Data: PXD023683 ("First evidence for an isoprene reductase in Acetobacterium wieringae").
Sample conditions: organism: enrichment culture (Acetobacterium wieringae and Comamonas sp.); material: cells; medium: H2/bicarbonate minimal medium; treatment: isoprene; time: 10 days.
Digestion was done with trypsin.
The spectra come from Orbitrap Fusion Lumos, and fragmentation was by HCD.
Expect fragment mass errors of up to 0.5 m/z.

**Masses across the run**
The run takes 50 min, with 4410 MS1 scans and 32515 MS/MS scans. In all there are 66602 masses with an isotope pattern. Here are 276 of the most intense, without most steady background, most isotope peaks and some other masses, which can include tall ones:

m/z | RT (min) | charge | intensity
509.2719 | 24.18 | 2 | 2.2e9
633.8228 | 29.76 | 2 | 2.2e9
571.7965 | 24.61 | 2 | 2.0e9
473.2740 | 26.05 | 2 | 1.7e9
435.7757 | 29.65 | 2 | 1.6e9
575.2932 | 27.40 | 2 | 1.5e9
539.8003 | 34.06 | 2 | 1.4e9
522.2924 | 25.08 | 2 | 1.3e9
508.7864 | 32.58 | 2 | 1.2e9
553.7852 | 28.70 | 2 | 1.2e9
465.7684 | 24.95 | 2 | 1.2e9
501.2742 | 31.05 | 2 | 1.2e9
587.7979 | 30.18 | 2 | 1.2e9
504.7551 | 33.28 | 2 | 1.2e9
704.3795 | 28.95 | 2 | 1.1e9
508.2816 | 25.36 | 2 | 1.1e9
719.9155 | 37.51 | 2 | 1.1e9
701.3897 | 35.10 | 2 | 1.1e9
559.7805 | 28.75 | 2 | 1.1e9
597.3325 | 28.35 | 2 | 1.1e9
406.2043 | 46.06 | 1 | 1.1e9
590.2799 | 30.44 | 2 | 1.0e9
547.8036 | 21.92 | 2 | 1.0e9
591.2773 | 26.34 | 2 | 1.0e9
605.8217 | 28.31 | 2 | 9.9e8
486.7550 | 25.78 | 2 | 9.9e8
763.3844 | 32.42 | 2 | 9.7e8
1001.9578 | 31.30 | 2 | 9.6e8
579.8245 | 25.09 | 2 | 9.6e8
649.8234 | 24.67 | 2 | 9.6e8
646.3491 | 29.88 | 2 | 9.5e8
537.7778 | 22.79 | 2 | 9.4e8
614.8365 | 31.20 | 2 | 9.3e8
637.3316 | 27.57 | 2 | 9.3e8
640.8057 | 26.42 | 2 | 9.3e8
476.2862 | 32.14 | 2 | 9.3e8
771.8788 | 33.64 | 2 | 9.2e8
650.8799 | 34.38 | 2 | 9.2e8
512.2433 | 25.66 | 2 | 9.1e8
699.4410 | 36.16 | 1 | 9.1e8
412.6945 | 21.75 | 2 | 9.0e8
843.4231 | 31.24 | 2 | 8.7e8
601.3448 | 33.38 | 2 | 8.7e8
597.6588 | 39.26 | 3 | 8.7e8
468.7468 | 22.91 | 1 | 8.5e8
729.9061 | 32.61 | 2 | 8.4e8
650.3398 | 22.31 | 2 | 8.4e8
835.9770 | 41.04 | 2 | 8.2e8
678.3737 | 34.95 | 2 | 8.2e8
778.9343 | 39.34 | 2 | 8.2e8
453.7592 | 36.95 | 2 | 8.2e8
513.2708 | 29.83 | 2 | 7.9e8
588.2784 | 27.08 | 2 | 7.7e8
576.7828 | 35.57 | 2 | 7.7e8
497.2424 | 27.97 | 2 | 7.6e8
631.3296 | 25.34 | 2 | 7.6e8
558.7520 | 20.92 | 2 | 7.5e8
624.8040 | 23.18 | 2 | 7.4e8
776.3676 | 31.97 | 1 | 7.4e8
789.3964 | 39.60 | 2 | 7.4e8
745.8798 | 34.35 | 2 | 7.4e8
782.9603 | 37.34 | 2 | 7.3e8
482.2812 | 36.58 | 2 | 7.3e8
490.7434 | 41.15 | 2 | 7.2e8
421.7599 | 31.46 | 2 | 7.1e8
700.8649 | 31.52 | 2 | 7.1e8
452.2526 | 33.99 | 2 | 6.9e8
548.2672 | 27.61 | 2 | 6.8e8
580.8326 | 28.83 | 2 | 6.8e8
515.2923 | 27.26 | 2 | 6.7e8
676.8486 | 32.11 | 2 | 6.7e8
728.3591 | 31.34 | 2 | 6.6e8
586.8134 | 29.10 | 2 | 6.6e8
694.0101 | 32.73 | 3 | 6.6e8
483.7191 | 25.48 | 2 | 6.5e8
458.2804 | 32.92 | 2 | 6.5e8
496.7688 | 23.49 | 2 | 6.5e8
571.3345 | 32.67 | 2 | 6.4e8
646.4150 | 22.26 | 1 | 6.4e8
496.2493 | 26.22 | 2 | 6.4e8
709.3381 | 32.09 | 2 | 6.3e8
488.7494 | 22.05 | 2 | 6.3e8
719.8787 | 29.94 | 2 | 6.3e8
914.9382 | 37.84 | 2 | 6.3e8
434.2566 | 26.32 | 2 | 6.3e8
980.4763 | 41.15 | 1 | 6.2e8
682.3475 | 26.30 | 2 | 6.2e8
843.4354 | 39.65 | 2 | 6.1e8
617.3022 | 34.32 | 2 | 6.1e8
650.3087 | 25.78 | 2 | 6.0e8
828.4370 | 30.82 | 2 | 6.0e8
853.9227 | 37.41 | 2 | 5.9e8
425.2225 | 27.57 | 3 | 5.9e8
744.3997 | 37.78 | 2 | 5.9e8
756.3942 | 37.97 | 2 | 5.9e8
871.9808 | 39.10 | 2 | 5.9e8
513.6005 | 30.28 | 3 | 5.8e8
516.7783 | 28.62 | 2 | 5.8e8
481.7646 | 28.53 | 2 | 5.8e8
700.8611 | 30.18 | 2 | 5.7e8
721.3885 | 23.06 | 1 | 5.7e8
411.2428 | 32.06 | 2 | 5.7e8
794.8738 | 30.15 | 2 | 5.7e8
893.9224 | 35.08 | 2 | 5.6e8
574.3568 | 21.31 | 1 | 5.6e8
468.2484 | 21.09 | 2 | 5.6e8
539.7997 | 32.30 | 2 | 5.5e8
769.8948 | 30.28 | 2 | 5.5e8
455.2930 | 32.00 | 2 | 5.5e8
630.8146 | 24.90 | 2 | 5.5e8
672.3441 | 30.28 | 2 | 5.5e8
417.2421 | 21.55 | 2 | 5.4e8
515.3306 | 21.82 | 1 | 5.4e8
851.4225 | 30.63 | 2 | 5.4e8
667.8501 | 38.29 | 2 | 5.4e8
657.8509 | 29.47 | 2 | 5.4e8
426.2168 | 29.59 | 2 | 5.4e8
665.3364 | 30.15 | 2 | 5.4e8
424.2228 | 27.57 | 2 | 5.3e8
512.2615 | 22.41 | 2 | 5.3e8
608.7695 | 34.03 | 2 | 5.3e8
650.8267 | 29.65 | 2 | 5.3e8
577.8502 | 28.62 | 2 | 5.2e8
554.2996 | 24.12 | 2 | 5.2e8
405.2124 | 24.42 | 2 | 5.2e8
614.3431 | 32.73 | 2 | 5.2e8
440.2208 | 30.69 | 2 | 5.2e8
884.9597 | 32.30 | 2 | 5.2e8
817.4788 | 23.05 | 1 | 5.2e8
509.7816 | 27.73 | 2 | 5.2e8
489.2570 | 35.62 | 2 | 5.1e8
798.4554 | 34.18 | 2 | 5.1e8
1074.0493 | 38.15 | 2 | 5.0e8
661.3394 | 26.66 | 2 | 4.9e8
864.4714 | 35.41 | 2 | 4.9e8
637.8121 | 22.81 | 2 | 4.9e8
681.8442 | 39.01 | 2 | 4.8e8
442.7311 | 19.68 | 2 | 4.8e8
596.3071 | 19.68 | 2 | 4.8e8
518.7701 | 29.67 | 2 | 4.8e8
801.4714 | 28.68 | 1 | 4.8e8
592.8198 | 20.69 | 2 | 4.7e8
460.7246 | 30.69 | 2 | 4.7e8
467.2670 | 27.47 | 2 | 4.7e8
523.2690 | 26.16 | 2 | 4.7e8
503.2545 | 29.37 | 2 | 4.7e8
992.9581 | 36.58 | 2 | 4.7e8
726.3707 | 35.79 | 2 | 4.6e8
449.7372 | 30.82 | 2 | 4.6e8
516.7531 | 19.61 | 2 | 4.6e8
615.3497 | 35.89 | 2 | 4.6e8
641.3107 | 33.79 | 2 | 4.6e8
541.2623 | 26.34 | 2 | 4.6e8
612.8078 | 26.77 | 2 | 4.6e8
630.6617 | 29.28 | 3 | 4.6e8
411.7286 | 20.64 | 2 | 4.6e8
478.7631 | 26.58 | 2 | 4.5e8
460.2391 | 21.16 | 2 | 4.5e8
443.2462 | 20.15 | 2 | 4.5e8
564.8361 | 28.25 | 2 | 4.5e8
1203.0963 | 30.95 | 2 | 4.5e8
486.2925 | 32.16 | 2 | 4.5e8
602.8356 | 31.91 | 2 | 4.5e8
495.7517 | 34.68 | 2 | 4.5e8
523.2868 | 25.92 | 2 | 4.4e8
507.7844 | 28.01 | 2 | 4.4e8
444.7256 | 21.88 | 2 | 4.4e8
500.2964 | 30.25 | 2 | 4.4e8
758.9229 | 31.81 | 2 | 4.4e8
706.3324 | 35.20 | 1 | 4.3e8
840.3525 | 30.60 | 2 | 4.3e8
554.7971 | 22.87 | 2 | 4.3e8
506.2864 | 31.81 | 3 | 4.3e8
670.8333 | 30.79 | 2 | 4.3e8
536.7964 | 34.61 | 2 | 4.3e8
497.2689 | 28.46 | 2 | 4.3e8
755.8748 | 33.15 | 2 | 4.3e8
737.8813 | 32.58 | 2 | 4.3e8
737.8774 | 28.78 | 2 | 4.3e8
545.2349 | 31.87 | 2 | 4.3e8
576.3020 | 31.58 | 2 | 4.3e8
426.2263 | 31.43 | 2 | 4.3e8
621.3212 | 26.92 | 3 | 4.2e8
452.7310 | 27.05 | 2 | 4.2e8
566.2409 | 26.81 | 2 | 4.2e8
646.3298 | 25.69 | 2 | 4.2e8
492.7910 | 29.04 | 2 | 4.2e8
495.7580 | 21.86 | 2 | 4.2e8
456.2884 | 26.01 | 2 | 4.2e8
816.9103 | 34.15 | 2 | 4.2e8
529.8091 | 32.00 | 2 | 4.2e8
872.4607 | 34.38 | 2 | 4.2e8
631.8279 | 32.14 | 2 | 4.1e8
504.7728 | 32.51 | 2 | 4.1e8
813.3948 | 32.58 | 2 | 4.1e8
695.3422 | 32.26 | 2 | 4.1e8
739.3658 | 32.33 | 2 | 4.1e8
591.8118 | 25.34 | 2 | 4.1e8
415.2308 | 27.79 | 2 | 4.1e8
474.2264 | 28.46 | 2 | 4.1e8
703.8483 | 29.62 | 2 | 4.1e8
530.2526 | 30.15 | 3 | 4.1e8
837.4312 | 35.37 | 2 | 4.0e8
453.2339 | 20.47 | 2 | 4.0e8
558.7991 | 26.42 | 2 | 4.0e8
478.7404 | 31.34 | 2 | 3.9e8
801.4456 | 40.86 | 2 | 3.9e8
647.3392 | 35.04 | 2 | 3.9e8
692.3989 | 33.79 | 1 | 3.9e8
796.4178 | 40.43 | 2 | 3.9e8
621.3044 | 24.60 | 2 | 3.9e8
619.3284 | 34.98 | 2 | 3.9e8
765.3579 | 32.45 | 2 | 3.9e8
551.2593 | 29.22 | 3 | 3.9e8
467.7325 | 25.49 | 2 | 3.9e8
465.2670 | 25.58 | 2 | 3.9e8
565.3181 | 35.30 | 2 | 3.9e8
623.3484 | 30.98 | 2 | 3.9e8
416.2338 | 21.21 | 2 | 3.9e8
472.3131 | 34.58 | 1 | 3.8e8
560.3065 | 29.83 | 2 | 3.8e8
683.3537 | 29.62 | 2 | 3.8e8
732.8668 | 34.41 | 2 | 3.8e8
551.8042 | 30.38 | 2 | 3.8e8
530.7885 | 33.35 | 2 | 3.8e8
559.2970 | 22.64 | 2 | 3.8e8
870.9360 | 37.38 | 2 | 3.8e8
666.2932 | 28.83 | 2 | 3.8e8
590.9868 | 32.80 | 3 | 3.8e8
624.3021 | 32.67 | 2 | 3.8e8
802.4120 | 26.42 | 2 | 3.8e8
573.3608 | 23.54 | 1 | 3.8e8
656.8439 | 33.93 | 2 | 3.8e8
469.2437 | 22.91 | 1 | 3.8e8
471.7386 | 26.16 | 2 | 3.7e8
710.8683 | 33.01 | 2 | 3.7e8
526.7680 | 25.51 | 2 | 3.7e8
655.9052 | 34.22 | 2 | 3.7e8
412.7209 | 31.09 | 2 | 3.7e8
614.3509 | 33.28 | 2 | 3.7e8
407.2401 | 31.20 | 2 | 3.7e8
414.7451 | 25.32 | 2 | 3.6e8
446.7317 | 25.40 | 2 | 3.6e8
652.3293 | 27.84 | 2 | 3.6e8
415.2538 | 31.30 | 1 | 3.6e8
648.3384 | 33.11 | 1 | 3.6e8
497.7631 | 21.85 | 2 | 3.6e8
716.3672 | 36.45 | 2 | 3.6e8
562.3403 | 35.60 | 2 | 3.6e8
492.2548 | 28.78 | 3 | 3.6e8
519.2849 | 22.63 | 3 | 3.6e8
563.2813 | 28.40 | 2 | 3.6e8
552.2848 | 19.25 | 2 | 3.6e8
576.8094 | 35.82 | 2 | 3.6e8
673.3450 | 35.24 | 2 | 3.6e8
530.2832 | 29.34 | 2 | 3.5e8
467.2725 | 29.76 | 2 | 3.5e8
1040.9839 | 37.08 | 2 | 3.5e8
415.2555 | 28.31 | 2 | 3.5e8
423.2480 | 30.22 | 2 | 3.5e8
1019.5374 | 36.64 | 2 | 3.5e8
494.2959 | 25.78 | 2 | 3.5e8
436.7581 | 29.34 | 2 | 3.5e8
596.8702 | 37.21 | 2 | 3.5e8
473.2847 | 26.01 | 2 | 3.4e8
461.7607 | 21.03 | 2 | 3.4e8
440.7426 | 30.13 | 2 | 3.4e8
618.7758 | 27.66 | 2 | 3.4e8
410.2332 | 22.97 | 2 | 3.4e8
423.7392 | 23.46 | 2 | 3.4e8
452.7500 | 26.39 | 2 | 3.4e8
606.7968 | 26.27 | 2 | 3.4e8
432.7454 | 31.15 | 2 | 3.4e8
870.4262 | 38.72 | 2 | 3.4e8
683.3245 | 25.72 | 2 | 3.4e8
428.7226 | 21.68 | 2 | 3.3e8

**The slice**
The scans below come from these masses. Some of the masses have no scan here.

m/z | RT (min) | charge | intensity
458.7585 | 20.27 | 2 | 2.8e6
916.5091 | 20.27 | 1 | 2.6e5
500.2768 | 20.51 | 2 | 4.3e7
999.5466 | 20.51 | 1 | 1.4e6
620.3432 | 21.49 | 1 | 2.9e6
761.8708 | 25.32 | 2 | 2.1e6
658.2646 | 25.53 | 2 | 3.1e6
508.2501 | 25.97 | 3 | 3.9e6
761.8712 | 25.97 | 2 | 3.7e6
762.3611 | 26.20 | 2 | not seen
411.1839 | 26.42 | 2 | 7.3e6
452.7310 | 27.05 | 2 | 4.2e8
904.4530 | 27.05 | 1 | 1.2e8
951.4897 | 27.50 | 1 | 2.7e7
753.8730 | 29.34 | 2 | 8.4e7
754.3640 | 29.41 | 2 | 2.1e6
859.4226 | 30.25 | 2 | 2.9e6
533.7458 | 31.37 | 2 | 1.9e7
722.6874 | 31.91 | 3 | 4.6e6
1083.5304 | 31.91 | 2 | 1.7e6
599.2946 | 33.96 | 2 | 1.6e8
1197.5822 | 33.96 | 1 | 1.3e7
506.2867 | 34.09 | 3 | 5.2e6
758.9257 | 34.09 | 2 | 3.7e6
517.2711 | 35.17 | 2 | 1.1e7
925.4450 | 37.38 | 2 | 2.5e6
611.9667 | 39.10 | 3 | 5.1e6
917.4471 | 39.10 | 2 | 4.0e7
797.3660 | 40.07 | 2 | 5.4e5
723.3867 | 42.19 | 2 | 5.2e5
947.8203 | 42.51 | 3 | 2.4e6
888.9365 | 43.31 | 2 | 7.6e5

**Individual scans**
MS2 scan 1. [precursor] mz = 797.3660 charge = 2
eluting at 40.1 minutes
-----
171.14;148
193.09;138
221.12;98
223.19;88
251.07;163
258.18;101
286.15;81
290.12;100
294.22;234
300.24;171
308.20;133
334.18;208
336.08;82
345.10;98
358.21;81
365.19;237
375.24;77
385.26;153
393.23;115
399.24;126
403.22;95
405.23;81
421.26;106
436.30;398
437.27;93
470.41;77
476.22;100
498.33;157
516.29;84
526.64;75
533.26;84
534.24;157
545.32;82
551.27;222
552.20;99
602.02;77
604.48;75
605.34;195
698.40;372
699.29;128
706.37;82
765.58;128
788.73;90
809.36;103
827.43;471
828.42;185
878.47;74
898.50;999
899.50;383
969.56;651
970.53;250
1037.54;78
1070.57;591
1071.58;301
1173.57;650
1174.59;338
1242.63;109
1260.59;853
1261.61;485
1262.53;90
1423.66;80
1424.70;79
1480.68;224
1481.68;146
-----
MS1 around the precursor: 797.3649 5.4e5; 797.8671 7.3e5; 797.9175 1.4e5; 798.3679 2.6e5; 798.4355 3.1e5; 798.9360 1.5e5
Best candidate: LGYSCTAAEFDAAFK, probability 99%
What each peak is: {"171.14": "b2", "294.22": "y2", "334.18": "b3", "365.19": "y3", "393.23": "a4", "403.22": "b4-H2O", "421.26": "b4", "436.30": "y4", "437.27": "y4 M+1", "533.26": "y5-H2O", "534.24": "y5-NH3", "551.27": "y5", "552.20": "y5 M+1", "698.40": "y6", "699.29": "y6 M+1", "788.73": "precursor-H2O^2", "827.43": "y7", "828.42": "y7 M+1", "878.47": "b9-H2O", "898.50": "y8", "899.50": "y8 M+1", "969.56": "y9", "970.53": "y9 M+1", "1070.57": "y10", "1071.58": "y10 M+1", "1173.57": "y11", "1174.59": "y11 M+1", "1242.63": "y12-H2O", "1260.59": "y12", "1261.61": "y12 M+1", "1423.66": "y13", "1424.70": "y13 M+1", "1480.68": "y14", "1481.68": "y14 M+1"}

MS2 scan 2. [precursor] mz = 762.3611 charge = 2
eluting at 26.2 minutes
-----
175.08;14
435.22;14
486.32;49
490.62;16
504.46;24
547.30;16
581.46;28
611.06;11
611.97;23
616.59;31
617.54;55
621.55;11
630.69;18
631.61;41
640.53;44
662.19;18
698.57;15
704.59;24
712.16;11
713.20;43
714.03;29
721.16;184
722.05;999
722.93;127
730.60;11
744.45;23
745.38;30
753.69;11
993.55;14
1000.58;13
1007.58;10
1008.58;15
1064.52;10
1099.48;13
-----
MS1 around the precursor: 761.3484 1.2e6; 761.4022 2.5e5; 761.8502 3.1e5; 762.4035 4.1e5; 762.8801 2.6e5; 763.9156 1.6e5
Best candidate: LSQMAAIM[+15.9949]N[+0.9840]EKDR, probability 65%
What each peak is: {"175.08": "y1", "547.30": "y4"}

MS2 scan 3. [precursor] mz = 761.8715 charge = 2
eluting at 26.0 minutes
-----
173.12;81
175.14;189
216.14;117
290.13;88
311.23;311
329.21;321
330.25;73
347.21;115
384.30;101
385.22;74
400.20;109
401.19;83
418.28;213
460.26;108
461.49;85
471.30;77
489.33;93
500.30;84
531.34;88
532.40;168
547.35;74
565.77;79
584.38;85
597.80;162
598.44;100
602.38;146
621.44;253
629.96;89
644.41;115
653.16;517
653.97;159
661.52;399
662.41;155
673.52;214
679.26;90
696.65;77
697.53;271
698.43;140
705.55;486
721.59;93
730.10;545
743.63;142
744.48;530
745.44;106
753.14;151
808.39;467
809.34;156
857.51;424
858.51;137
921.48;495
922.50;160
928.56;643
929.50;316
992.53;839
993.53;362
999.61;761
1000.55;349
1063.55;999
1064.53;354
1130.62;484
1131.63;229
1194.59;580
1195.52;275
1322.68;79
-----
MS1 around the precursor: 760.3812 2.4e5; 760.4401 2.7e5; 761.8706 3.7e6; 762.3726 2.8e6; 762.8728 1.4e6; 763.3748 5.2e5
Best candidate: LSQMAAIM[+15.9949]NEKDR, probability 99%
What each peak is: {"173.12": "a2", "175.14": "y1", "290.13": "y2", "311.23": "b3-H2O", "329.21": "b3", "400.20": "y3-H2O", "418.28": "y3", "460.26": "b4", "531.34": "b5", "532.40": "y9^2", "547.35": "y4", "584.38": "b6-H2O", "597.80": "y10^2", "602.38": "b6", "644.41": "y5-NH3", "705.55": "y12^2", "753.14": "precursor-H2O^2", "808.39": "y6", "809.34": "y6 M+1", "921.48": "y7", "922.50": "y7 M+1", "992.53": "y8", "993.53": "y8 M+1", "1063.55": "y9", "1064.53": "y9 M+1", "1194.59": "y10", "1195.52": "y10 M+1", "1322.68": "y11"}

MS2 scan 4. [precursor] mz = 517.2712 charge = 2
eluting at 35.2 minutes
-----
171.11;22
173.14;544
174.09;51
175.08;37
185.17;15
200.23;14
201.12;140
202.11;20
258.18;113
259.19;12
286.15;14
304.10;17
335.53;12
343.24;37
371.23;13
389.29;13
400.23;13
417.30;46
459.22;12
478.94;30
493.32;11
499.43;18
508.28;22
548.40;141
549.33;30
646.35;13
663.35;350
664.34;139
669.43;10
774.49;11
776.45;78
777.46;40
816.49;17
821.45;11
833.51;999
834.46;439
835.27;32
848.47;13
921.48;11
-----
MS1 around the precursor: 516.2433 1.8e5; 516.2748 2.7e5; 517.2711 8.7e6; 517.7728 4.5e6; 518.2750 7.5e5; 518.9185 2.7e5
Best candidate: SLGIDMLER, probability 99%
What each peak is: {"173.14": "a2", "201.12": "b2", "258.18": "b3", "343.24": "a4", "371.23": "b4", "417.30": "y3", "508.28": "precursor-H2O^2", "548.40": "y4", "549.33": "y4 M+1", "663.35": "y5", "664.34": "y5 M+1", "776.45": "y6", "777.46": "y6 M+1", "833.51": "y7", "834.46": "y7 M+1"}

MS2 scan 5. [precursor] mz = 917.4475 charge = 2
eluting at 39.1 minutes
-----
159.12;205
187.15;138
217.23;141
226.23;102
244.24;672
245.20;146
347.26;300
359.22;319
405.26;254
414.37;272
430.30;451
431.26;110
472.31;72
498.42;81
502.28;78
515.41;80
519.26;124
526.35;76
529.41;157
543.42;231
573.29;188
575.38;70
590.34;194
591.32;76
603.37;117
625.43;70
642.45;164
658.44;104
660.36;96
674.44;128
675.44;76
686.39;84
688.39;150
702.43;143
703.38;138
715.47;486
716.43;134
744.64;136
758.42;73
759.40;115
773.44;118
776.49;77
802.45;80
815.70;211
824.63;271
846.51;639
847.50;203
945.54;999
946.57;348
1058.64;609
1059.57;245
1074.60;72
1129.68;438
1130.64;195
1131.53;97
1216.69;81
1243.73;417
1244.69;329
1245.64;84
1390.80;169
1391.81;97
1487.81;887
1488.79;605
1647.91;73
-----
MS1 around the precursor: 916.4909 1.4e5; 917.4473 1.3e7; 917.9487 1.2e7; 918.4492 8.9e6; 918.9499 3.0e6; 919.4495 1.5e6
Best candidate: SVC[+57.0215]PFNAIVMGEDGLPK, probability 99%
What each peak is: {"159.12": "a2", "187.15": "b2", "226.23": "y2-H2O", "244.24": "y2", "347.26": "b3", "414.37": "y4", "529.41": "y5", "573.29": "b5-H2O", "591.32": "b5", "658.44": "y6", "688.39": "b6-NH3", "715.47": "y7", "716.43": "y7 M+1", "744.64": "y14^2", "758.42": "b7-H2O", "759.40": "b7-NH3", "776.49": "b7", "815.70": "y15-H2O^2", "824.63": "y15^2", "846.51": "y8", "847.50": "y8 M+1", "945.54": "y9", "946.57": "y9 M+1", "1058.64": "y10", "1059.57": "y10 M+1", "1129.68": "y11", "1130.64": "y11 M+1", "1243.73": "y12", "1244.69": "y12 M+1", "1390.80": "y13", "1391.81": "y13 M+1", "1487.81": "y14", "1488.79": "y14 M+1", "1647.91": "y15"}

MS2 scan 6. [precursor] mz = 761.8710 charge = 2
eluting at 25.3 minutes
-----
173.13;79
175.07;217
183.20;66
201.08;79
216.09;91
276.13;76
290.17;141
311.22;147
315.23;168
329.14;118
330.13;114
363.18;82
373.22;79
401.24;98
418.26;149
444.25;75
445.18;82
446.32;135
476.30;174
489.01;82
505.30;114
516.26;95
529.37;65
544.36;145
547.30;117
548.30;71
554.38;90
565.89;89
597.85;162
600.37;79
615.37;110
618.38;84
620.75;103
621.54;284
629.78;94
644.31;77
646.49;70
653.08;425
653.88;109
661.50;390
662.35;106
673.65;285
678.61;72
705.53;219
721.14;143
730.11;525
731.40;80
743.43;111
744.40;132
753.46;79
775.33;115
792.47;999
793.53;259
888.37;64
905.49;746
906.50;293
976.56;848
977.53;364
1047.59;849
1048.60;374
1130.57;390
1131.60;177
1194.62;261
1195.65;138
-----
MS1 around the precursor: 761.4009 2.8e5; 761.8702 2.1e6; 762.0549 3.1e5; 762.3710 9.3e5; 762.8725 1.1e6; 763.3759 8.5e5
The same precursor as scan 3. A modification may sit on another residue here, which would move the fragments between the two sites. Recurring here: that scan's b3, y1, y2, y3, y10, y10^2 and y12^2.
Best candidate: LSQM[+15.9949]AAIMNEKDR, probability 99%
What each peak is: {"173.13": "a2", "175.07": "y1", "183.20": "b2-H2O", "201.08": "b2", "290.17": "y2", "311.22": "b3-H2O", "329.14": "b3", "401.24": "y3-NH3", "418.26": "y3", "444.25": "y7-H2O^2", "476.30": "b4", "489.01": "y8^2", "547.30": "y4 or b5", "597.85": "y10^2", "600.37": "b6-H2O", "618.38": "b6", "644.31": "y5-NH3", "653.08": "y11-H2O^2", "661.50": "y5", "662.35": "y5 M+1", "705.53": "y12^2", "731.40": "b7", "792.47": "y6", "793.53": "y6 M+1", "888.37": "y7-NH3", "905.49": "y7", "906.50": "y7 M+1", "976.56": "y8", "977.53": "y8 M+1", "1047.59": "y9", "1048.60": "y9 M+1", "1194.62": "y10", "1195.65": "y10 M+1"}

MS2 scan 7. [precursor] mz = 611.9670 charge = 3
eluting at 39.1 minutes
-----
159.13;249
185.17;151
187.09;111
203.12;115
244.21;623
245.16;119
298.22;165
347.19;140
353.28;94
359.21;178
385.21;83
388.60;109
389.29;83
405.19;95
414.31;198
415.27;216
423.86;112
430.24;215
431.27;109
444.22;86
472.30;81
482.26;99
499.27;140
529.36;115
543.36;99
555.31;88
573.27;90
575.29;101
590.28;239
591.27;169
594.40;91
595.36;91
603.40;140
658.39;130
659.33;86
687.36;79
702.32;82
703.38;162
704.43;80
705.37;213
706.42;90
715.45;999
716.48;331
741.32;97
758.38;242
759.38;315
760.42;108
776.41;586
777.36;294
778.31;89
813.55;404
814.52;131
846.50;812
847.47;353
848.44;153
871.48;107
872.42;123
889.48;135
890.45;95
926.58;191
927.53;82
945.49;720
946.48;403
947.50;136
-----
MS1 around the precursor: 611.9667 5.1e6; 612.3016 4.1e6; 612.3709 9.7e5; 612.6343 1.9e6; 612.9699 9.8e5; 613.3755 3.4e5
The same neutral mass as scan 5, at another charge and at about the same time. The peaks in common include scan 5's b7, y2, y4, y5, y6, y7, y8 and y9.
Best candidate: SVC[+57.0215]PFNAIVMGEDGLPK, probability 99%
What each peak is: {"159.13": "a2", "187.09": "b2", "244.21": "y2", "347.19": "b3", "414.31": "y4", "423.86": "y8^2", "444.22": "b4", "529.36": "y5", "573.27": "b5-H2O", "658.39": "y6", "705.37": "b6", "706.42": "b6 M+1", "715.45": "y7", "716.48": "y7 M+1", "758.38": "b7-H2O", "759.38": "b7-NH3", "760.42": "b7-NH3 M+1", "776.41": "b7", "777.36": "b7 M+1", "846.50": "y8", "847.47": "y8 M+1", "871.48": "b8-H2O", "889.48": "b8", "890.45": "b8 M+1", "945.49": "y9", "946.48": "y9 M+1"}

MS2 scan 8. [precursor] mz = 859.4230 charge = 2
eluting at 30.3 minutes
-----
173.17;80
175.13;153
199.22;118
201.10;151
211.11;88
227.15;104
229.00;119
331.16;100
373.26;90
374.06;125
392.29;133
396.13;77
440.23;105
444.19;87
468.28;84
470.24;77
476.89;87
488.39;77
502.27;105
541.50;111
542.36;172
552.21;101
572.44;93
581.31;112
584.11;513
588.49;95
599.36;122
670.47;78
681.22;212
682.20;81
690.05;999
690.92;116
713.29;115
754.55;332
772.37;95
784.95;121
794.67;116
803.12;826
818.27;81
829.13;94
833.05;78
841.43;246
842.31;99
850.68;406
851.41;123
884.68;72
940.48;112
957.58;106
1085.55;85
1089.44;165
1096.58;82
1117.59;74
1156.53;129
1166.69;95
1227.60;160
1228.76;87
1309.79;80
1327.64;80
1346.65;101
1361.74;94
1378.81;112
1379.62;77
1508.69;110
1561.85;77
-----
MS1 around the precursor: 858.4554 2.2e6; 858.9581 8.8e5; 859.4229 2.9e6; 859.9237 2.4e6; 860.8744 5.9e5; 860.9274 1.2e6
Best candidate: IPEPDYTIEEAERR, probability 98%
What each peak is: {"175.13": "y1", "211.11": "b2", "331.16": "y2", "502.27": "y8^2", "552.21": "b5", "584.11": "y9^2", "690.05": "y11^2", "754.55": "y12^2", "772.37": "y6-NH3 or b13^2", "803.12": "y13^2", "850.68": "precursor-H2O^2", "884.68": "y7-H2O", "1166.69": "y9", "1378.81": "y11", "1379.62": "y11 M+1"}

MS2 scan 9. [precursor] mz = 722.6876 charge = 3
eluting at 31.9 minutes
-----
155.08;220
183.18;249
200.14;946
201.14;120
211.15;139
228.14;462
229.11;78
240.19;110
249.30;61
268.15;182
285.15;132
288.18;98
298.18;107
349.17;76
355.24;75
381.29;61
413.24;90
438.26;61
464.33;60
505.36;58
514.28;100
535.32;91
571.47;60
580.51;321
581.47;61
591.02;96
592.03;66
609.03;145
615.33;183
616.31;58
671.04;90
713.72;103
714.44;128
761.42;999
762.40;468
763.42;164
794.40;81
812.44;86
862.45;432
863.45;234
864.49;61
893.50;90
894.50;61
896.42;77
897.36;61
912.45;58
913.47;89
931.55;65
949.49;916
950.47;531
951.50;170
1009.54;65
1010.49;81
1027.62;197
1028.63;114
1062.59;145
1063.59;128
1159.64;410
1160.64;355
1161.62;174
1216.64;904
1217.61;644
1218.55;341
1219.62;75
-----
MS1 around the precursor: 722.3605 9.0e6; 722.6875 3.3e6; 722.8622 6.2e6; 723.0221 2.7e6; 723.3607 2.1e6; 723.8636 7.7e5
Best candidate: NIHMTGGTVVEPTDVPDDIR, probability 90%
What each peak is: {"183.18": "b3^2", "200.14": "a2", "211.15": "b2-NH3", "228.14": "b2", "288.18": "y2", "514.28": "y9^2", "615.33": "y5", "616.31": "y5 M+1", "714.44": "y6", "794.40": "b8-H2O", "812.44": "b8 or y7-NH3", "893.50": "b9-H2O", "912.45": "y8-H2O", "913.47": "y8-NH3", "1009.54": "y9-H2O", "1010.49": "b10", "1027.62": "y9", "1028.63": "y9 M+1"}

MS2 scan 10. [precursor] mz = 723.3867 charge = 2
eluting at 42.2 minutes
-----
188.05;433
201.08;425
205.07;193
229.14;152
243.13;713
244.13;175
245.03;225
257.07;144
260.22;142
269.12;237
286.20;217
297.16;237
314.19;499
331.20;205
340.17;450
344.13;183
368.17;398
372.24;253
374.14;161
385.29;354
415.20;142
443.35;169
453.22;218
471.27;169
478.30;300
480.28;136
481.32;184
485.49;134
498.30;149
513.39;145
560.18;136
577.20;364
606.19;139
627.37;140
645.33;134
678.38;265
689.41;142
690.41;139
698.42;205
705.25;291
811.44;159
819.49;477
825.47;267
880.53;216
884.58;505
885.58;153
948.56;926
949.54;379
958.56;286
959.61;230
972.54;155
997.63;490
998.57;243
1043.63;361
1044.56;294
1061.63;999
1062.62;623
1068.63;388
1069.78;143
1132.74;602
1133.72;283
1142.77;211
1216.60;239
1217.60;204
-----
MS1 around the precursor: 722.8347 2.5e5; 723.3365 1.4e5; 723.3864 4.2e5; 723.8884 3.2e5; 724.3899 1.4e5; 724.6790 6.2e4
Best candidate: AGNAALEEIVM[+15.9949]ALK, probability 99%
What each peak is: {"243.13": "b3", "260.22": "y2", "286.20": "a4", "297.16": "b4-NH3", "314.19": "b4", "331.20": "y3", "368.17": "b5-NH3", "385.29": "b5", "478.30": "y4", "480.28": "b6-H2O", "481.32": "b6-NH3", "498.30": "b6", "577.20": "y5", "627.37": "b7", "690.41": "y6", "819.49": "y7", "948.56": "y8", "949.54": "y8 M+1", "1061.63": "y9", "1062.62": "y9 M+1", "1132.74": "y10", "1133.72": "y10 M+1"}

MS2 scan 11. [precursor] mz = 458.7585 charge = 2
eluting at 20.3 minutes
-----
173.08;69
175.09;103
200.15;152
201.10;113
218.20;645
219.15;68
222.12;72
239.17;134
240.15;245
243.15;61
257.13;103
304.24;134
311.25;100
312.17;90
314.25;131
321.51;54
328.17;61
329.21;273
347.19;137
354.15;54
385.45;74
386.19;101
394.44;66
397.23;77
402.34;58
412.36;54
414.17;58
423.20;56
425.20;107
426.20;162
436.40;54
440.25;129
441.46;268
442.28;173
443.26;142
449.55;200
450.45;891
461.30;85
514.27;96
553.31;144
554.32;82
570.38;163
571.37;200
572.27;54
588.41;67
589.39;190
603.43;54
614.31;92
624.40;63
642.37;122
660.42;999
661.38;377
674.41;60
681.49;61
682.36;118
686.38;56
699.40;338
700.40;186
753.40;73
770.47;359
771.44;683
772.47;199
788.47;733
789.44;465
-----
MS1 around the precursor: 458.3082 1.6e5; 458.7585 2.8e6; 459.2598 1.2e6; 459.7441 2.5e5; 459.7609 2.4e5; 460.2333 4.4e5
Best candidate: KQAELEAK, probability 85%
What each peak is: {"200.15": "y2-H2O", "218.20": "y2", "239.17": "b2-H2O", "240.15": "b2-NH3", "257.13": "b2", "311.25": "b3-NH3", "328.17": "b3", "329.21": "y3-H2O", "347.19": "y3", "440.25": "b4-NH3", "553.31": "b5-NH3", "570.38": "b5", "571.37": "y5-H2O", "589.39": "y5", "642.37": "y6-H2O", "660.42": "y6", "661.38": "y6 M+1", "681.49": "b6-H2O", "682.36": "b6-NH3", "699.40": "b6", "700.40": "b6 M+1", "753.40": "b7-NH3", "770.47": "b7", "771.44": "y7-NH3", "772.47": "y7-NH3 M+1", "788.47": "y7", "789.44": "y7 M+1"}

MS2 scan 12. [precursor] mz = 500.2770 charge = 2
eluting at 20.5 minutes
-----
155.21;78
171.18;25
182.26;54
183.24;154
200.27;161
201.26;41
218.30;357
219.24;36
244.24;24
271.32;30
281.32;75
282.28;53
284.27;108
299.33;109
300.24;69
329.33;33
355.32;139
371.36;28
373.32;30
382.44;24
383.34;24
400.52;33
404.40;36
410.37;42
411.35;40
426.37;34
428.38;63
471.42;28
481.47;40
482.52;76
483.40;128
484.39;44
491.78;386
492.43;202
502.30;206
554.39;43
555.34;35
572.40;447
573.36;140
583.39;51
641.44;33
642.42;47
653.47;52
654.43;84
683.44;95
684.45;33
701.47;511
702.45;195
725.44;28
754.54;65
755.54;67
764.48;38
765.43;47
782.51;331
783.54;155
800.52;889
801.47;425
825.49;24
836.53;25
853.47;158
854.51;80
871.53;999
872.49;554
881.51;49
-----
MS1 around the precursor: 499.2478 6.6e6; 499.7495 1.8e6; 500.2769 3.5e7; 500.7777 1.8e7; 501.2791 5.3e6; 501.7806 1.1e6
Best candidate: KAVEAPGEAK, probability 99%
What each peak is: {"182.26": "b2-H2O", "183.24": "b2-NH3", "200.27": "b2", "218.30": "y2", "271.32": "a3", "281.32": "b3-H2O", "299.33": "b3", "329.33": "y3-H2O", "404.40": "y4", "410.37": "b4-H2O", "428.38": "b4", "471.42": "a5", "481.47": "b5-H2O", "483.40": "y5-H2O", "554.39": "y6-H2O", "572.40": "y6", "573.36": "y6 M+1", "653.47": "b7", "683.44": "y7-H2O", "701.47": "y7", "702.45": "y7 M+1", "754.54": "a8", "764.48": "b8-H2O", "765.43": "b8-NH3", "782.51": "b8", "783.54": "b8 M+1", "800.52": "y8", "801.47": "y8 M+1", "836.53": "b9-NH3", "853.47": "b9", "871.53": "y9", "872.49": "y9 M+1"}

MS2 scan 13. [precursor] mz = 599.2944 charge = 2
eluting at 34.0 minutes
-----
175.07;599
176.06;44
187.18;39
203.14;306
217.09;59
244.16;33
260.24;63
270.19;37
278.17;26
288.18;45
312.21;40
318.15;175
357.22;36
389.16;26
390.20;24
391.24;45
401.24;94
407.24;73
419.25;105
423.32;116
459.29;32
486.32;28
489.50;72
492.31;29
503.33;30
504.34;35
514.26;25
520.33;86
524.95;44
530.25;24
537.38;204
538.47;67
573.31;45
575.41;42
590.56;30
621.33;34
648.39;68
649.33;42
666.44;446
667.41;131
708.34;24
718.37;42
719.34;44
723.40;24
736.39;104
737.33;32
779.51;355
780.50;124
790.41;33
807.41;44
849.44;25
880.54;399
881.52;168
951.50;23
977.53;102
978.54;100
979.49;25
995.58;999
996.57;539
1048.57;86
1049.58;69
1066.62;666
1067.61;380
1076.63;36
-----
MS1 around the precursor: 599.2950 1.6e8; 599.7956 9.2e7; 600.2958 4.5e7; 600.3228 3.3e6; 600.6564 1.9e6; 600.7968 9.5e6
Best candidate: MADTIENYLK, probability 99%
What each peak is: {"175.07": "a2", "203.14": "b2", "260.24": "y2", "318.15": "b3", "391.24": "a4", "401.24": "b4-H2O", "419.25": "b4", "423.32": "y3", "504.34": "a5", "514.26": "b5-H2O", "520.33": "y4-NH3", "537.38": "y4", "538.47": "y4 M+1", "648.39": "y5-H2O", "666.44": "y5", "667.41": "y5 M+1", "779.51": "y6", "780.50": "y6 M+1", "880.54": "y7", "881.52": "y7 M+1", "977.53": "y8-H2O", "995.58": "y8", "996.57": "y8 M+1", "1048.57": "y9-H2O", "1066.62": "y9", "1067.61": "y9 M+1"}

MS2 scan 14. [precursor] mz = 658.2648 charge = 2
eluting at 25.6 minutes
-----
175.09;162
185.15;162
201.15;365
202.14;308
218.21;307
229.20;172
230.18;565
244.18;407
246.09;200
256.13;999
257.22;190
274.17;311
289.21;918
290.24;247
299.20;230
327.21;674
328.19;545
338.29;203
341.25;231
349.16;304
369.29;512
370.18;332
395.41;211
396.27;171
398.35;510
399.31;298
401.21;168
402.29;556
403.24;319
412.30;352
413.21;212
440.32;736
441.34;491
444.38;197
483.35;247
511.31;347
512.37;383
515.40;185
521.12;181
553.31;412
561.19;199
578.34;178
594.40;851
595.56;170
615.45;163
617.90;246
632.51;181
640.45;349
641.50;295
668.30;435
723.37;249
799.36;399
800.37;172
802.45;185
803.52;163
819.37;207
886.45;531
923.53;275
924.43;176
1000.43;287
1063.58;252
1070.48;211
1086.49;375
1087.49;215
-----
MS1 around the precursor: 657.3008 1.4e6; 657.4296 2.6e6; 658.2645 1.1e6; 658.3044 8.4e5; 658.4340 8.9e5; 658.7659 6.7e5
Best candidate: SNNNSMDGFSDK, probability 99%
What each peak is: {"185.15": "b2-NH3", "299.20": "b3-NH3", "349.16": "y3", "553.31": "y5", "668.30": "y6", "799.36": "y7", "800.37": "y7 M+1", "802.45": "b8-H2O", "886.45": "y8", "1000.43": "y9"}

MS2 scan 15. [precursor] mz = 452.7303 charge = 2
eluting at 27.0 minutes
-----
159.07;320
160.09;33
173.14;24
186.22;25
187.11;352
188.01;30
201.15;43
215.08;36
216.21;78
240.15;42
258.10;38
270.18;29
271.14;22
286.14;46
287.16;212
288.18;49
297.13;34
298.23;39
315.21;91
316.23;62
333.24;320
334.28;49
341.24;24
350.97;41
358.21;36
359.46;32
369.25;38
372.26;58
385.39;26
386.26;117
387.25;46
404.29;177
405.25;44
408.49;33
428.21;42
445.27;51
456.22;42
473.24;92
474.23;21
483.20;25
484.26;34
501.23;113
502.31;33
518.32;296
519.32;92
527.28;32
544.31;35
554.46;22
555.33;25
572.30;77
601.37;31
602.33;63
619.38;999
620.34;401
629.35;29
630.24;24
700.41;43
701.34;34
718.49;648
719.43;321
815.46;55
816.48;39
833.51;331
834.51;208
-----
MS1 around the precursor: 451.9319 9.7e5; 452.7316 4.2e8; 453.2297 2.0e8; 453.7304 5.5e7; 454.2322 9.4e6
Best candidate: ADVTNAWK, probability 99%
What each peak is: {"187.11": "b2", "258.10": "a3", "286.14": "b3", "315.21": "y2-H2O", "333.24": "y2", "369.25": "b4-H2O", "386.26": "y3-H2O", "404.29": "y3", "405.25": "y3 M+1", "473.24": "a5", "483.20": "b5-H2O", "484.26": "b5-NH3", "501.23": "b5", "502.31": "b5 M+1", "518.32": "y4", "519.32": "y4 M+1", "544.31": "a6", "555.33": "b6-NH3", "572.30": "b6", "601.37": "y5-H2O", "602.33": "y5-NH3", "619.38": "y5", "620.34": "y5 M+1", "700.41": "y6-H2O", "718.49": "y6", "719.43": "y6 M+1", "815.46": "y7-H2O", "833.51": "y7", "834.51": "y7 M+1"}

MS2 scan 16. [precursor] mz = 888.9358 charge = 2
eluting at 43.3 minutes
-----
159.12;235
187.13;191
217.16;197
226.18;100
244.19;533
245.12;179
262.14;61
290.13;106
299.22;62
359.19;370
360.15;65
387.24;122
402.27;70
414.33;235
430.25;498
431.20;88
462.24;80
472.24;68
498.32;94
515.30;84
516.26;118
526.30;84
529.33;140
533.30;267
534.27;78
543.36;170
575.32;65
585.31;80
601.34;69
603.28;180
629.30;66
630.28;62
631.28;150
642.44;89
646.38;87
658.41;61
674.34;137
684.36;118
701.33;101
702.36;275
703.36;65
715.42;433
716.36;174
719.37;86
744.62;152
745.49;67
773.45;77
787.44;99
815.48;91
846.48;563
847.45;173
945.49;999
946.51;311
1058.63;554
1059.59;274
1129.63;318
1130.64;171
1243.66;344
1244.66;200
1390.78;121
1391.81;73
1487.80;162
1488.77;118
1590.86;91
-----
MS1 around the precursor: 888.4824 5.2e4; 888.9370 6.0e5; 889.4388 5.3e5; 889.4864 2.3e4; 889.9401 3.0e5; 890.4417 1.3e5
Against scan 7, the neutral mass is about 57.02 Da lighter. The peaks in common include that scan's b2, y2, y4, y5, y6, y7, y8 and y9. Shifted by that mass: scan 7's b3 to 290.13, b4 to 387.24, b7 to 719.37.
Best candidate: SVCPFNAIVMGEDGLPK, probability 99%
What each peak is: {"159.12": "a2", "187.13": "b2", "226.18": "y2-H2O", "244.19": "y2", "262.14": "a3", "290.13": "b3", "359.19": "a4", "387.24": "b4", "414.33": "y4", "516.26": "b5-H2O", "529.33": "y5", "534.27": "b5", "631.28": "b6-NH3", "658.41": "y6", "701.33": "b7-H2O", "702.36": "b7-NH3", "703.36": "b7-NH3 M+1", "715.42": "y7", "716.36": "y7 M+1", "719.37": "b7", "744.62": "y14^2", "815.48": "b8-NH3", "846.48": "y8", "847.45": "y8 M+1", "945.49": "y9", "946.51": "y9 M+1", "1058.63": "y10", "1059.59": "y10 M+1", "1129.63": "y11", "1130.64": "y11 M+1", "1243.66": "y12", "1244.66": "y12 M+1", "1390.78": "y13", "1391.81": "y13 M+1", "1487.80": "y14", "1488.77": "y14 M+1", "1590.86": "y15"}

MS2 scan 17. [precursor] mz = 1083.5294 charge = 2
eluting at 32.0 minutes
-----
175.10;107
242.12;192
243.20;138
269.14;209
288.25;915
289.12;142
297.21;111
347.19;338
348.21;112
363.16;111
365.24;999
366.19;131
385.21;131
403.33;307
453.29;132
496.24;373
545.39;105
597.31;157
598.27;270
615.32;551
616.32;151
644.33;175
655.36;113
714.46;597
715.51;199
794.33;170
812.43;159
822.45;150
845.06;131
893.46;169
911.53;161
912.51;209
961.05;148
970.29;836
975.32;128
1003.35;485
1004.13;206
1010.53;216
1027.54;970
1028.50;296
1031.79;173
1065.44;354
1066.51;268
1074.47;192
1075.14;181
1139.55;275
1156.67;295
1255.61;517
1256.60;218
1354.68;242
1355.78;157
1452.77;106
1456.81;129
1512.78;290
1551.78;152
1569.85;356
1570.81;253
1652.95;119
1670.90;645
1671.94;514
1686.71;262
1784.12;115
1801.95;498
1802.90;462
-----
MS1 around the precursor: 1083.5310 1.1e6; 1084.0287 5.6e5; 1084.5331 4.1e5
The same neutral mass as scan 9, in a different charge state and at about the same time. Shared peaks include that scan's b10, y2, y5, y6 and y9.
Best candidate: NIHMTGGTVVEPTDVPDDIR, probability 99%
What each peak is: {"175.10": "y1", "288.25": "y2", "347.19": "b3-H2O", "365.24": "b3", "366.19": "b3 M+1", "385.21": "y3-H2O", "403.33": "y3", "496.24": "b4", "597.31": "b5", "598.27": "y5-NH3", "615.32": "y5", "616.32": "y5 M+1", "714.46": "y6", "715.51": "y6 M+1", "794.33": "b8-H2O", "812.43": "b8", "893.46": "b9-H2O", "911.53": "b9", "912.51": "y8-H2O", "961.05": "y18-H2O^2", "970.29": "y18^2", "1010.53": "b10", "1027.54": "y9", "1028.50": "y9 M+1", "1074.47": "precursor-H2O^2", "1139.55": "b11 or y10-NH3", "1156.67": "y10", "1255.61": "y11", "1256.60": "y11 M+1", "1354.68": "y12", "1355.78": "y12 M+1", "1452.77": "b14", "1512.78": "y14", "1551.78": "b15", "1569.85": "y15", "1570.81": "y15 M+1", "1652.95": "y16-H2O", "1670.90": "y16", "1671.94": "y16 M+1", "1801.95": "y17", "1802.90": "y17 M+1"}

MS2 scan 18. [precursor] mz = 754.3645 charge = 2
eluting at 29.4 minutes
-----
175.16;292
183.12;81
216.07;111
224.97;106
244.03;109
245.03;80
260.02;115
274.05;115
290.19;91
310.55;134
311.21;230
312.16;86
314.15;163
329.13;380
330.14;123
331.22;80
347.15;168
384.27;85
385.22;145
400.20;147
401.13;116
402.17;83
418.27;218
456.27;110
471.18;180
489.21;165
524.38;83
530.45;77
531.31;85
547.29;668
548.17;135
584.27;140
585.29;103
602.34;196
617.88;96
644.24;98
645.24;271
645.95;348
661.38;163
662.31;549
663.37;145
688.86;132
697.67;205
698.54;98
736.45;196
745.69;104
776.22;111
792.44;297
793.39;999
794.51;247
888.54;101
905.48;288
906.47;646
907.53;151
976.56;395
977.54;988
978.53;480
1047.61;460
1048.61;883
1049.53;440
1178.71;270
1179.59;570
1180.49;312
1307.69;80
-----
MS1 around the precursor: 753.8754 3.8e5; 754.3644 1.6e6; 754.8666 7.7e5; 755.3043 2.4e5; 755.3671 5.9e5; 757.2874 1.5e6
Against scan 6, the neutral mass is about 15.01 Da lighter. Recurring here: that scan's b3, y1, y2, y3 and y8^2. Shifted by that mass: that scan's y10 to 1179.59.
Best candidate: LSQMAAIMN[+0.9840]EKDR, probability 98%
What each peak is: {"175.16": "y1", "183.12": "b2-H2O", "290.19": "y2", "311.21": "b3-H2O", "329.13": "b3", "418.27": "y3", "489.21": "y8^2", "530.45": "y4-NH3", "531.31": "b5", "547.29": "y4", "548.17": "y4 M+1", "584.27": "b6-H2O", "602.34": "b6", "662.31": "y5", "663.37": "y5 M+1", "745.69": "precursor-H2O^2", "793.39": "y6", "794.51": "y6 M+1", "906.47": "y7", "907.53": "y7 M+1", "977.54": "y8", "978.53": "y8 M+1", "1048.61": "y9", "1049.53": "y9 M+1", "1179.59": "y10", "1180.49": "y10 M+1", "1307.69": "y11"}

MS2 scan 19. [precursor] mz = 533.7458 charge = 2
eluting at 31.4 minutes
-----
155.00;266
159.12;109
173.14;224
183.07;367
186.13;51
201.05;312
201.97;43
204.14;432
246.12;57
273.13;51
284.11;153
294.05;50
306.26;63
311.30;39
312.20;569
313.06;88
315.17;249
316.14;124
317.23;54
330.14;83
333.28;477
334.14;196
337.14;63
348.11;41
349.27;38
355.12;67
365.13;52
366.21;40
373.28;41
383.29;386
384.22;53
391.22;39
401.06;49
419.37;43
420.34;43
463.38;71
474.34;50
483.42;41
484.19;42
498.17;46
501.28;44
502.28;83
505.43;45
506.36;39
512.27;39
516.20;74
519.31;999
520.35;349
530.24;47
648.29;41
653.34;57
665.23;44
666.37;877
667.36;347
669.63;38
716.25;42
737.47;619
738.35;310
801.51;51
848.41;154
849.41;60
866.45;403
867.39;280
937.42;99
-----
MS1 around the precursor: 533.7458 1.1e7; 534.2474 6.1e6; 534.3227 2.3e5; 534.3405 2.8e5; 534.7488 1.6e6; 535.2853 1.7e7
Best candidate: EAEAFWEGK, probability 99%
What each peak is: {"159.12": "immonium W", "173.14": "a2", "183.07": "b2-H2O", "186.13": "y2-H2O", "201.05": "b2", "204.14": "y2", "312.20": "b3-H2O", "315.17": "y3-H2O", "330.14": "b3", "333.28": "y3", "383.29": "b4-H2O", "384.22": "b4-H2O M+1", "501.28": "y4-H2O", "502.28": "y4-NH3", "519.31": "y4", "520.35": "y4 M+1", "530.24": "b5-H2O", "648.29": "y5-H2O", "666.37": "y5", "667.36": "y5 M+1", "716.25": "b6-H2O", "737.47": "y6", "738.35": "y6 M+1", "848.41": "y7-H2O", "866.45": "y7", "867.39": "y7 M+1", "937.42": "y8"}

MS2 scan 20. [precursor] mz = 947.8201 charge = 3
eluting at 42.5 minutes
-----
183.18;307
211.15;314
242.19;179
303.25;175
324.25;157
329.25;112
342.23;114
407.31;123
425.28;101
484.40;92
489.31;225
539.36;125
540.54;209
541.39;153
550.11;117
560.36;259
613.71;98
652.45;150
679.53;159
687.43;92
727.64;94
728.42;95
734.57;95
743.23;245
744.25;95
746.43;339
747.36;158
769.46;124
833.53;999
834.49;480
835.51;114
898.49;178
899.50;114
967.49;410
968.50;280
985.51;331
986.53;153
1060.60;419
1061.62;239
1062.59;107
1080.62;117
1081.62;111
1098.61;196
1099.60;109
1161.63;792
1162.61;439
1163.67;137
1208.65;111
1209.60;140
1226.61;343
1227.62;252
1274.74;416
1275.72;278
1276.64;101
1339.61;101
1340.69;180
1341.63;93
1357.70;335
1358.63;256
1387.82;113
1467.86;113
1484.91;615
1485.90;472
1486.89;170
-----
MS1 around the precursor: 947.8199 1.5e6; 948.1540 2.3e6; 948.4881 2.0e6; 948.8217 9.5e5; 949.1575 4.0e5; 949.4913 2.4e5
Best candidate: LAGLGQNDESLQMPIITNISGEAWGVK, probability 99%
What each peak is: {"242.19": "b3", "303.25": "y3", "489.31": "y4", "560.36": "y5", "679.53": "b13^2", "743.23": "y14^2", "746.43": "y7", "747.36": "y7 M+1", "769.46": "b8", "833.53": "y8", "834.49": "y8 M+1", "898.49": "b9", "899.50": "b9 M+1", "967.49": "b10-H2O", "985.51": "b10", "986.53": "b10 M+1", "1060.60": "y10", "1061.62": "y10 M+1", "1080.62": "b11-H2O", "1098.61": "b11", "1099.60": "b11 M+1", "1161.63": "y11", "1162.61": "y11 M+1", "1208.65": "b12-H2O", "1209.60": "b12-NH3", "1226.61": "b12", "1227.62": "b12 M+1", "1274.74": "y12", "1275.72": "y12 M+1", "1340.69": "b13-NH3", "1341.63": "b13-NH3 M+1", "1357.70": "b13", "1358.63": "b13 M+1", "1387.82": "y13", "1467.86": "y14-NH3", "1484.91": "y14", "1485.90": "y14 M+1"}

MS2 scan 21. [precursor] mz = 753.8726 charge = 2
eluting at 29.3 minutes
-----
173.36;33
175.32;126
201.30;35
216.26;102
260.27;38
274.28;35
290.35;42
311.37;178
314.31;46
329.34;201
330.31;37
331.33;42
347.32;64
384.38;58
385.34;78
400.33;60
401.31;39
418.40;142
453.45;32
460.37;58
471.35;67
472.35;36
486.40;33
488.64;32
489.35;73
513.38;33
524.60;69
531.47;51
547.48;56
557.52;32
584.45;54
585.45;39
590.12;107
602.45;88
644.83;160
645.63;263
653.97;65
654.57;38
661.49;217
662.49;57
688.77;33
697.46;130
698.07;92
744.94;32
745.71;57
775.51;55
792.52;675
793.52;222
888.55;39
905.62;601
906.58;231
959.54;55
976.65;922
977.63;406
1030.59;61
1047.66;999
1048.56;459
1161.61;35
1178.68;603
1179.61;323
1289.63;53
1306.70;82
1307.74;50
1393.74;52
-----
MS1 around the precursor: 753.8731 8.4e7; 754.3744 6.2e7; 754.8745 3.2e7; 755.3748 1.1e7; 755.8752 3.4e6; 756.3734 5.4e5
Compared with scan 18, the neutral mass is about 0.98 Da lighter. The peaks in common include that scan's b3, b5, b6, y1, y2, y3 and y4.
Best candidate: LSQMAAIMNEKDR, probability 99%
What each peak is: {"173.36": "a2", "175.32": "y1", "201.30": "b2", "290.35": "y2", "311.37": "b3-H2O", "329.34": "b3", "400.33": "y3-H2O", "418.40": "y3", "453.45": "y7^2", "460.37": "b4", "513.38": "b5-H2O", "524.60": "y9^2", "531.47": "b5", "547.48": "y4", "584.45": "b6-H2O", "590.12": "y10^2", "602.45": "b6", "653.97": "y11^2", "661.49": "y5", "662.49": "y5 M+1", "697.46": "y12^2 or b7-H2O", "775.51": "y6-NH3", "792.52": "y6", "793.52": "y6 M+1", "888.55": "y7-NH3", "905.62": "y7", "906.58": "y7 M+1", "959.54": "y8-NH3", "976.65": "y8", "977.63": "y8 M+1", "1030.59": "y9-NH3", "1047.66": "y9", "1048.56": "y9 M+1", "1161.61": "y10-NH3", "1178.68": "y10", "1179.61": "y10 M+1", "1306.70": "y11", "1307.74": "y11 M+1", "1393.74": "y12"}

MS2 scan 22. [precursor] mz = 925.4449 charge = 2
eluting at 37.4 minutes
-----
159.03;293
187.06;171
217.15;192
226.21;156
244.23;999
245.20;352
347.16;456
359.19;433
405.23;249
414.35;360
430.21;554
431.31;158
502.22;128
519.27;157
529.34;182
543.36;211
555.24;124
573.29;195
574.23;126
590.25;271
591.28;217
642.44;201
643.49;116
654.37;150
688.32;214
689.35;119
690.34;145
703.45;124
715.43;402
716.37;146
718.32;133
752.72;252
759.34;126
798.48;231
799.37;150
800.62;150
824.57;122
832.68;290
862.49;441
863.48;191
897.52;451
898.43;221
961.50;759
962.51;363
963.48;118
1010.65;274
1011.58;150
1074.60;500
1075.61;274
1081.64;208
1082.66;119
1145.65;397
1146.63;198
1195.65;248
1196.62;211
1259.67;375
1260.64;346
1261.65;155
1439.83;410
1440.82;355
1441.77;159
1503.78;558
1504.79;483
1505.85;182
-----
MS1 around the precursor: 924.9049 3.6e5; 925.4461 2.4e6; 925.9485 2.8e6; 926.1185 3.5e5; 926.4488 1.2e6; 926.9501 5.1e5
Against scan 5, the neutral mass is about 15.99 Da heavier. Shared peaks include scan 5's b2, b3, b5, y2, y4, y5 and y7. Shifted by that mass: that scan's y8 to 862.49, y9 to 961.50, y10 to 1074.60, y11 to 1145.65, y12 to 1259.67.
Best candidate: SVC[+57.0215]PFNAIVM[+15.9949]GEDGLPK, probability 99%
What each peak is: {"159.03": "a2", "187.06": "b2", "226.21": "y2-H2O", "244.23": "y2", "347.16": "b3", "414.35": "y4", "529.34": "y5", "573.29": "b5-H2O", "591.28": "b5", "688.32": "b6-NH3", "689.35": "b6-NH3 M+1", "715.43": "y7", "716.37": "y7 M+1", "752.72": "y14^2", "759.34": "b7-NH3", "832.68": "y15^2", "862.49": "y8", "863.48": "y8 M+1", "961.50": "y9", "962.51": "y9 M+1", "1074.60": "y10", "1075.61": "y10 M+1", "1145.65": "y11", "1146.63": "y11 M+1", "1259.67": "y12", "1260.64": "y12 M+1", "1503.78": "y14", "1504.79": "y14 M+1"}

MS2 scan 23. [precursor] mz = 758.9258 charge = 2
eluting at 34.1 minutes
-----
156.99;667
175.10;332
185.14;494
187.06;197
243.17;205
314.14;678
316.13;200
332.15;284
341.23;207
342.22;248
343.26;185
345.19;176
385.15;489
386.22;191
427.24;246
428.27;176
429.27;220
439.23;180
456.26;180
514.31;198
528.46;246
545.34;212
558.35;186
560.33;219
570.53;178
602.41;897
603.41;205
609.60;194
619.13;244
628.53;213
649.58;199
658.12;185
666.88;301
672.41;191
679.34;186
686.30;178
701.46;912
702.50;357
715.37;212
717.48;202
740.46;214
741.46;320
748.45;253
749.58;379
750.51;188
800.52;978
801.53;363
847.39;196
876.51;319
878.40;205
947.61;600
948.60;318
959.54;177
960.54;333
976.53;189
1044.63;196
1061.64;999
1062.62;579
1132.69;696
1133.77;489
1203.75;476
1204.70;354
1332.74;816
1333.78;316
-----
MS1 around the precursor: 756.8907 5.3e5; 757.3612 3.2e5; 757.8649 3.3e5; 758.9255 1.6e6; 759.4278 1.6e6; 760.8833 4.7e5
Best candidate: AIEAANFVVGEIKR, probability 99%
What each peak is: {"175.10": "y1", "185.14": "b2", "314.14": "b3", "385.15": "b4", "439.23": "b5-NH3", "456.26": "b5", "545.34": "y4", "602.41": "y5", "603.41": "y5 M+1", "666.88": "y12^2", "701.46": "y6", "702.50": "y6 M+1", "717.48": "b7", "800.52": "y7", "801.53": "y7 M+1", "947.61": "y8", "948.60": "y8 M+1", "1044.63": "y9-NH3", "1061.64": "y9", "1062.62": "y9 M+1", "1132.69": "y10", "1133.77": "y10 M+1", "1203.75": "y11", "1204.70": "y11 M+1", "1332.74": "y12", "1333.78": "y12 M+1"}

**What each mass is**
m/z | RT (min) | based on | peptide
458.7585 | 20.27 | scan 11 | KQAELEAK
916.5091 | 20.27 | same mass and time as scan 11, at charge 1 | KQAELEAK
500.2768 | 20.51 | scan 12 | KAVEAPGEAK
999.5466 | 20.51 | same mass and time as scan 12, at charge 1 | KAVEAPGEAK
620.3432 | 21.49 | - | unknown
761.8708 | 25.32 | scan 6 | LSQM[+15.9949]AAIMNEKDR
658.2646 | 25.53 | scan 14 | SNNNSMDGFSDK
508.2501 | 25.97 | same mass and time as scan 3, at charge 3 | LSQMAAIM[+15.9949]NEKDR
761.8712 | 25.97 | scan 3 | LSQMAAIM[+15.9949]NEKDR
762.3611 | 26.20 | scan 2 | LSQMAAIM[+15.9949]N[+0.9840]EKDR (uncertain)
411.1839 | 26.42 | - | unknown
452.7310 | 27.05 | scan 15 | ADVTNAWK
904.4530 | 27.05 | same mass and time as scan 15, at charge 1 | ADVTNAWK
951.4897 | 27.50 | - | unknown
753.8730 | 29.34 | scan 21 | LSQMAAIMNEKDR
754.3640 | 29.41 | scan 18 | LSQMAAIMN[+0.9840]EKDR
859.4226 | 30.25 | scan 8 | IPEPDYTIEEAERR
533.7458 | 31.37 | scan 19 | EAEAFWEGK
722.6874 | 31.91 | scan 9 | NIHMTGGTVVEPTDVPDDIR
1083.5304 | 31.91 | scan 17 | NIHMTGGTVVEPTDVPDDIR
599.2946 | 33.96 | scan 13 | MADTIENYLK
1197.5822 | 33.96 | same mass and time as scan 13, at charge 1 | MADTIENYLK
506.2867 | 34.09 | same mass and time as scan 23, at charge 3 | AIEAANFVVGEIKR
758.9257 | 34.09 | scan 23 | AIEAANFVVGEIKR
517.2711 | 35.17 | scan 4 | SLGIDMLER
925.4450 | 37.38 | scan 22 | SVC[+57.0215]PFNAIVM[+15.9949]GEDGLPK
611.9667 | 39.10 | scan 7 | SVC[+57.0215]PFNAIVMGEDGLPK
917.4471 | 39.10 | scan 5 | SVC[+57.0215]PFNAIVMGEDGLPK
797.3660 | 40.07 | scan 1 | LGYSCTAAEFDAAFK
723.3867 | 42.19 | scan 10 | AGNAALEEIVM[+15.9949]ALK
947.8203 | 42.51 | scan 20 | LAGLGQNDESLQMPIITNISGEAWGVK
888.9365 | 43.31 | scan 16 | SVCPFNAIVMGEDGLPK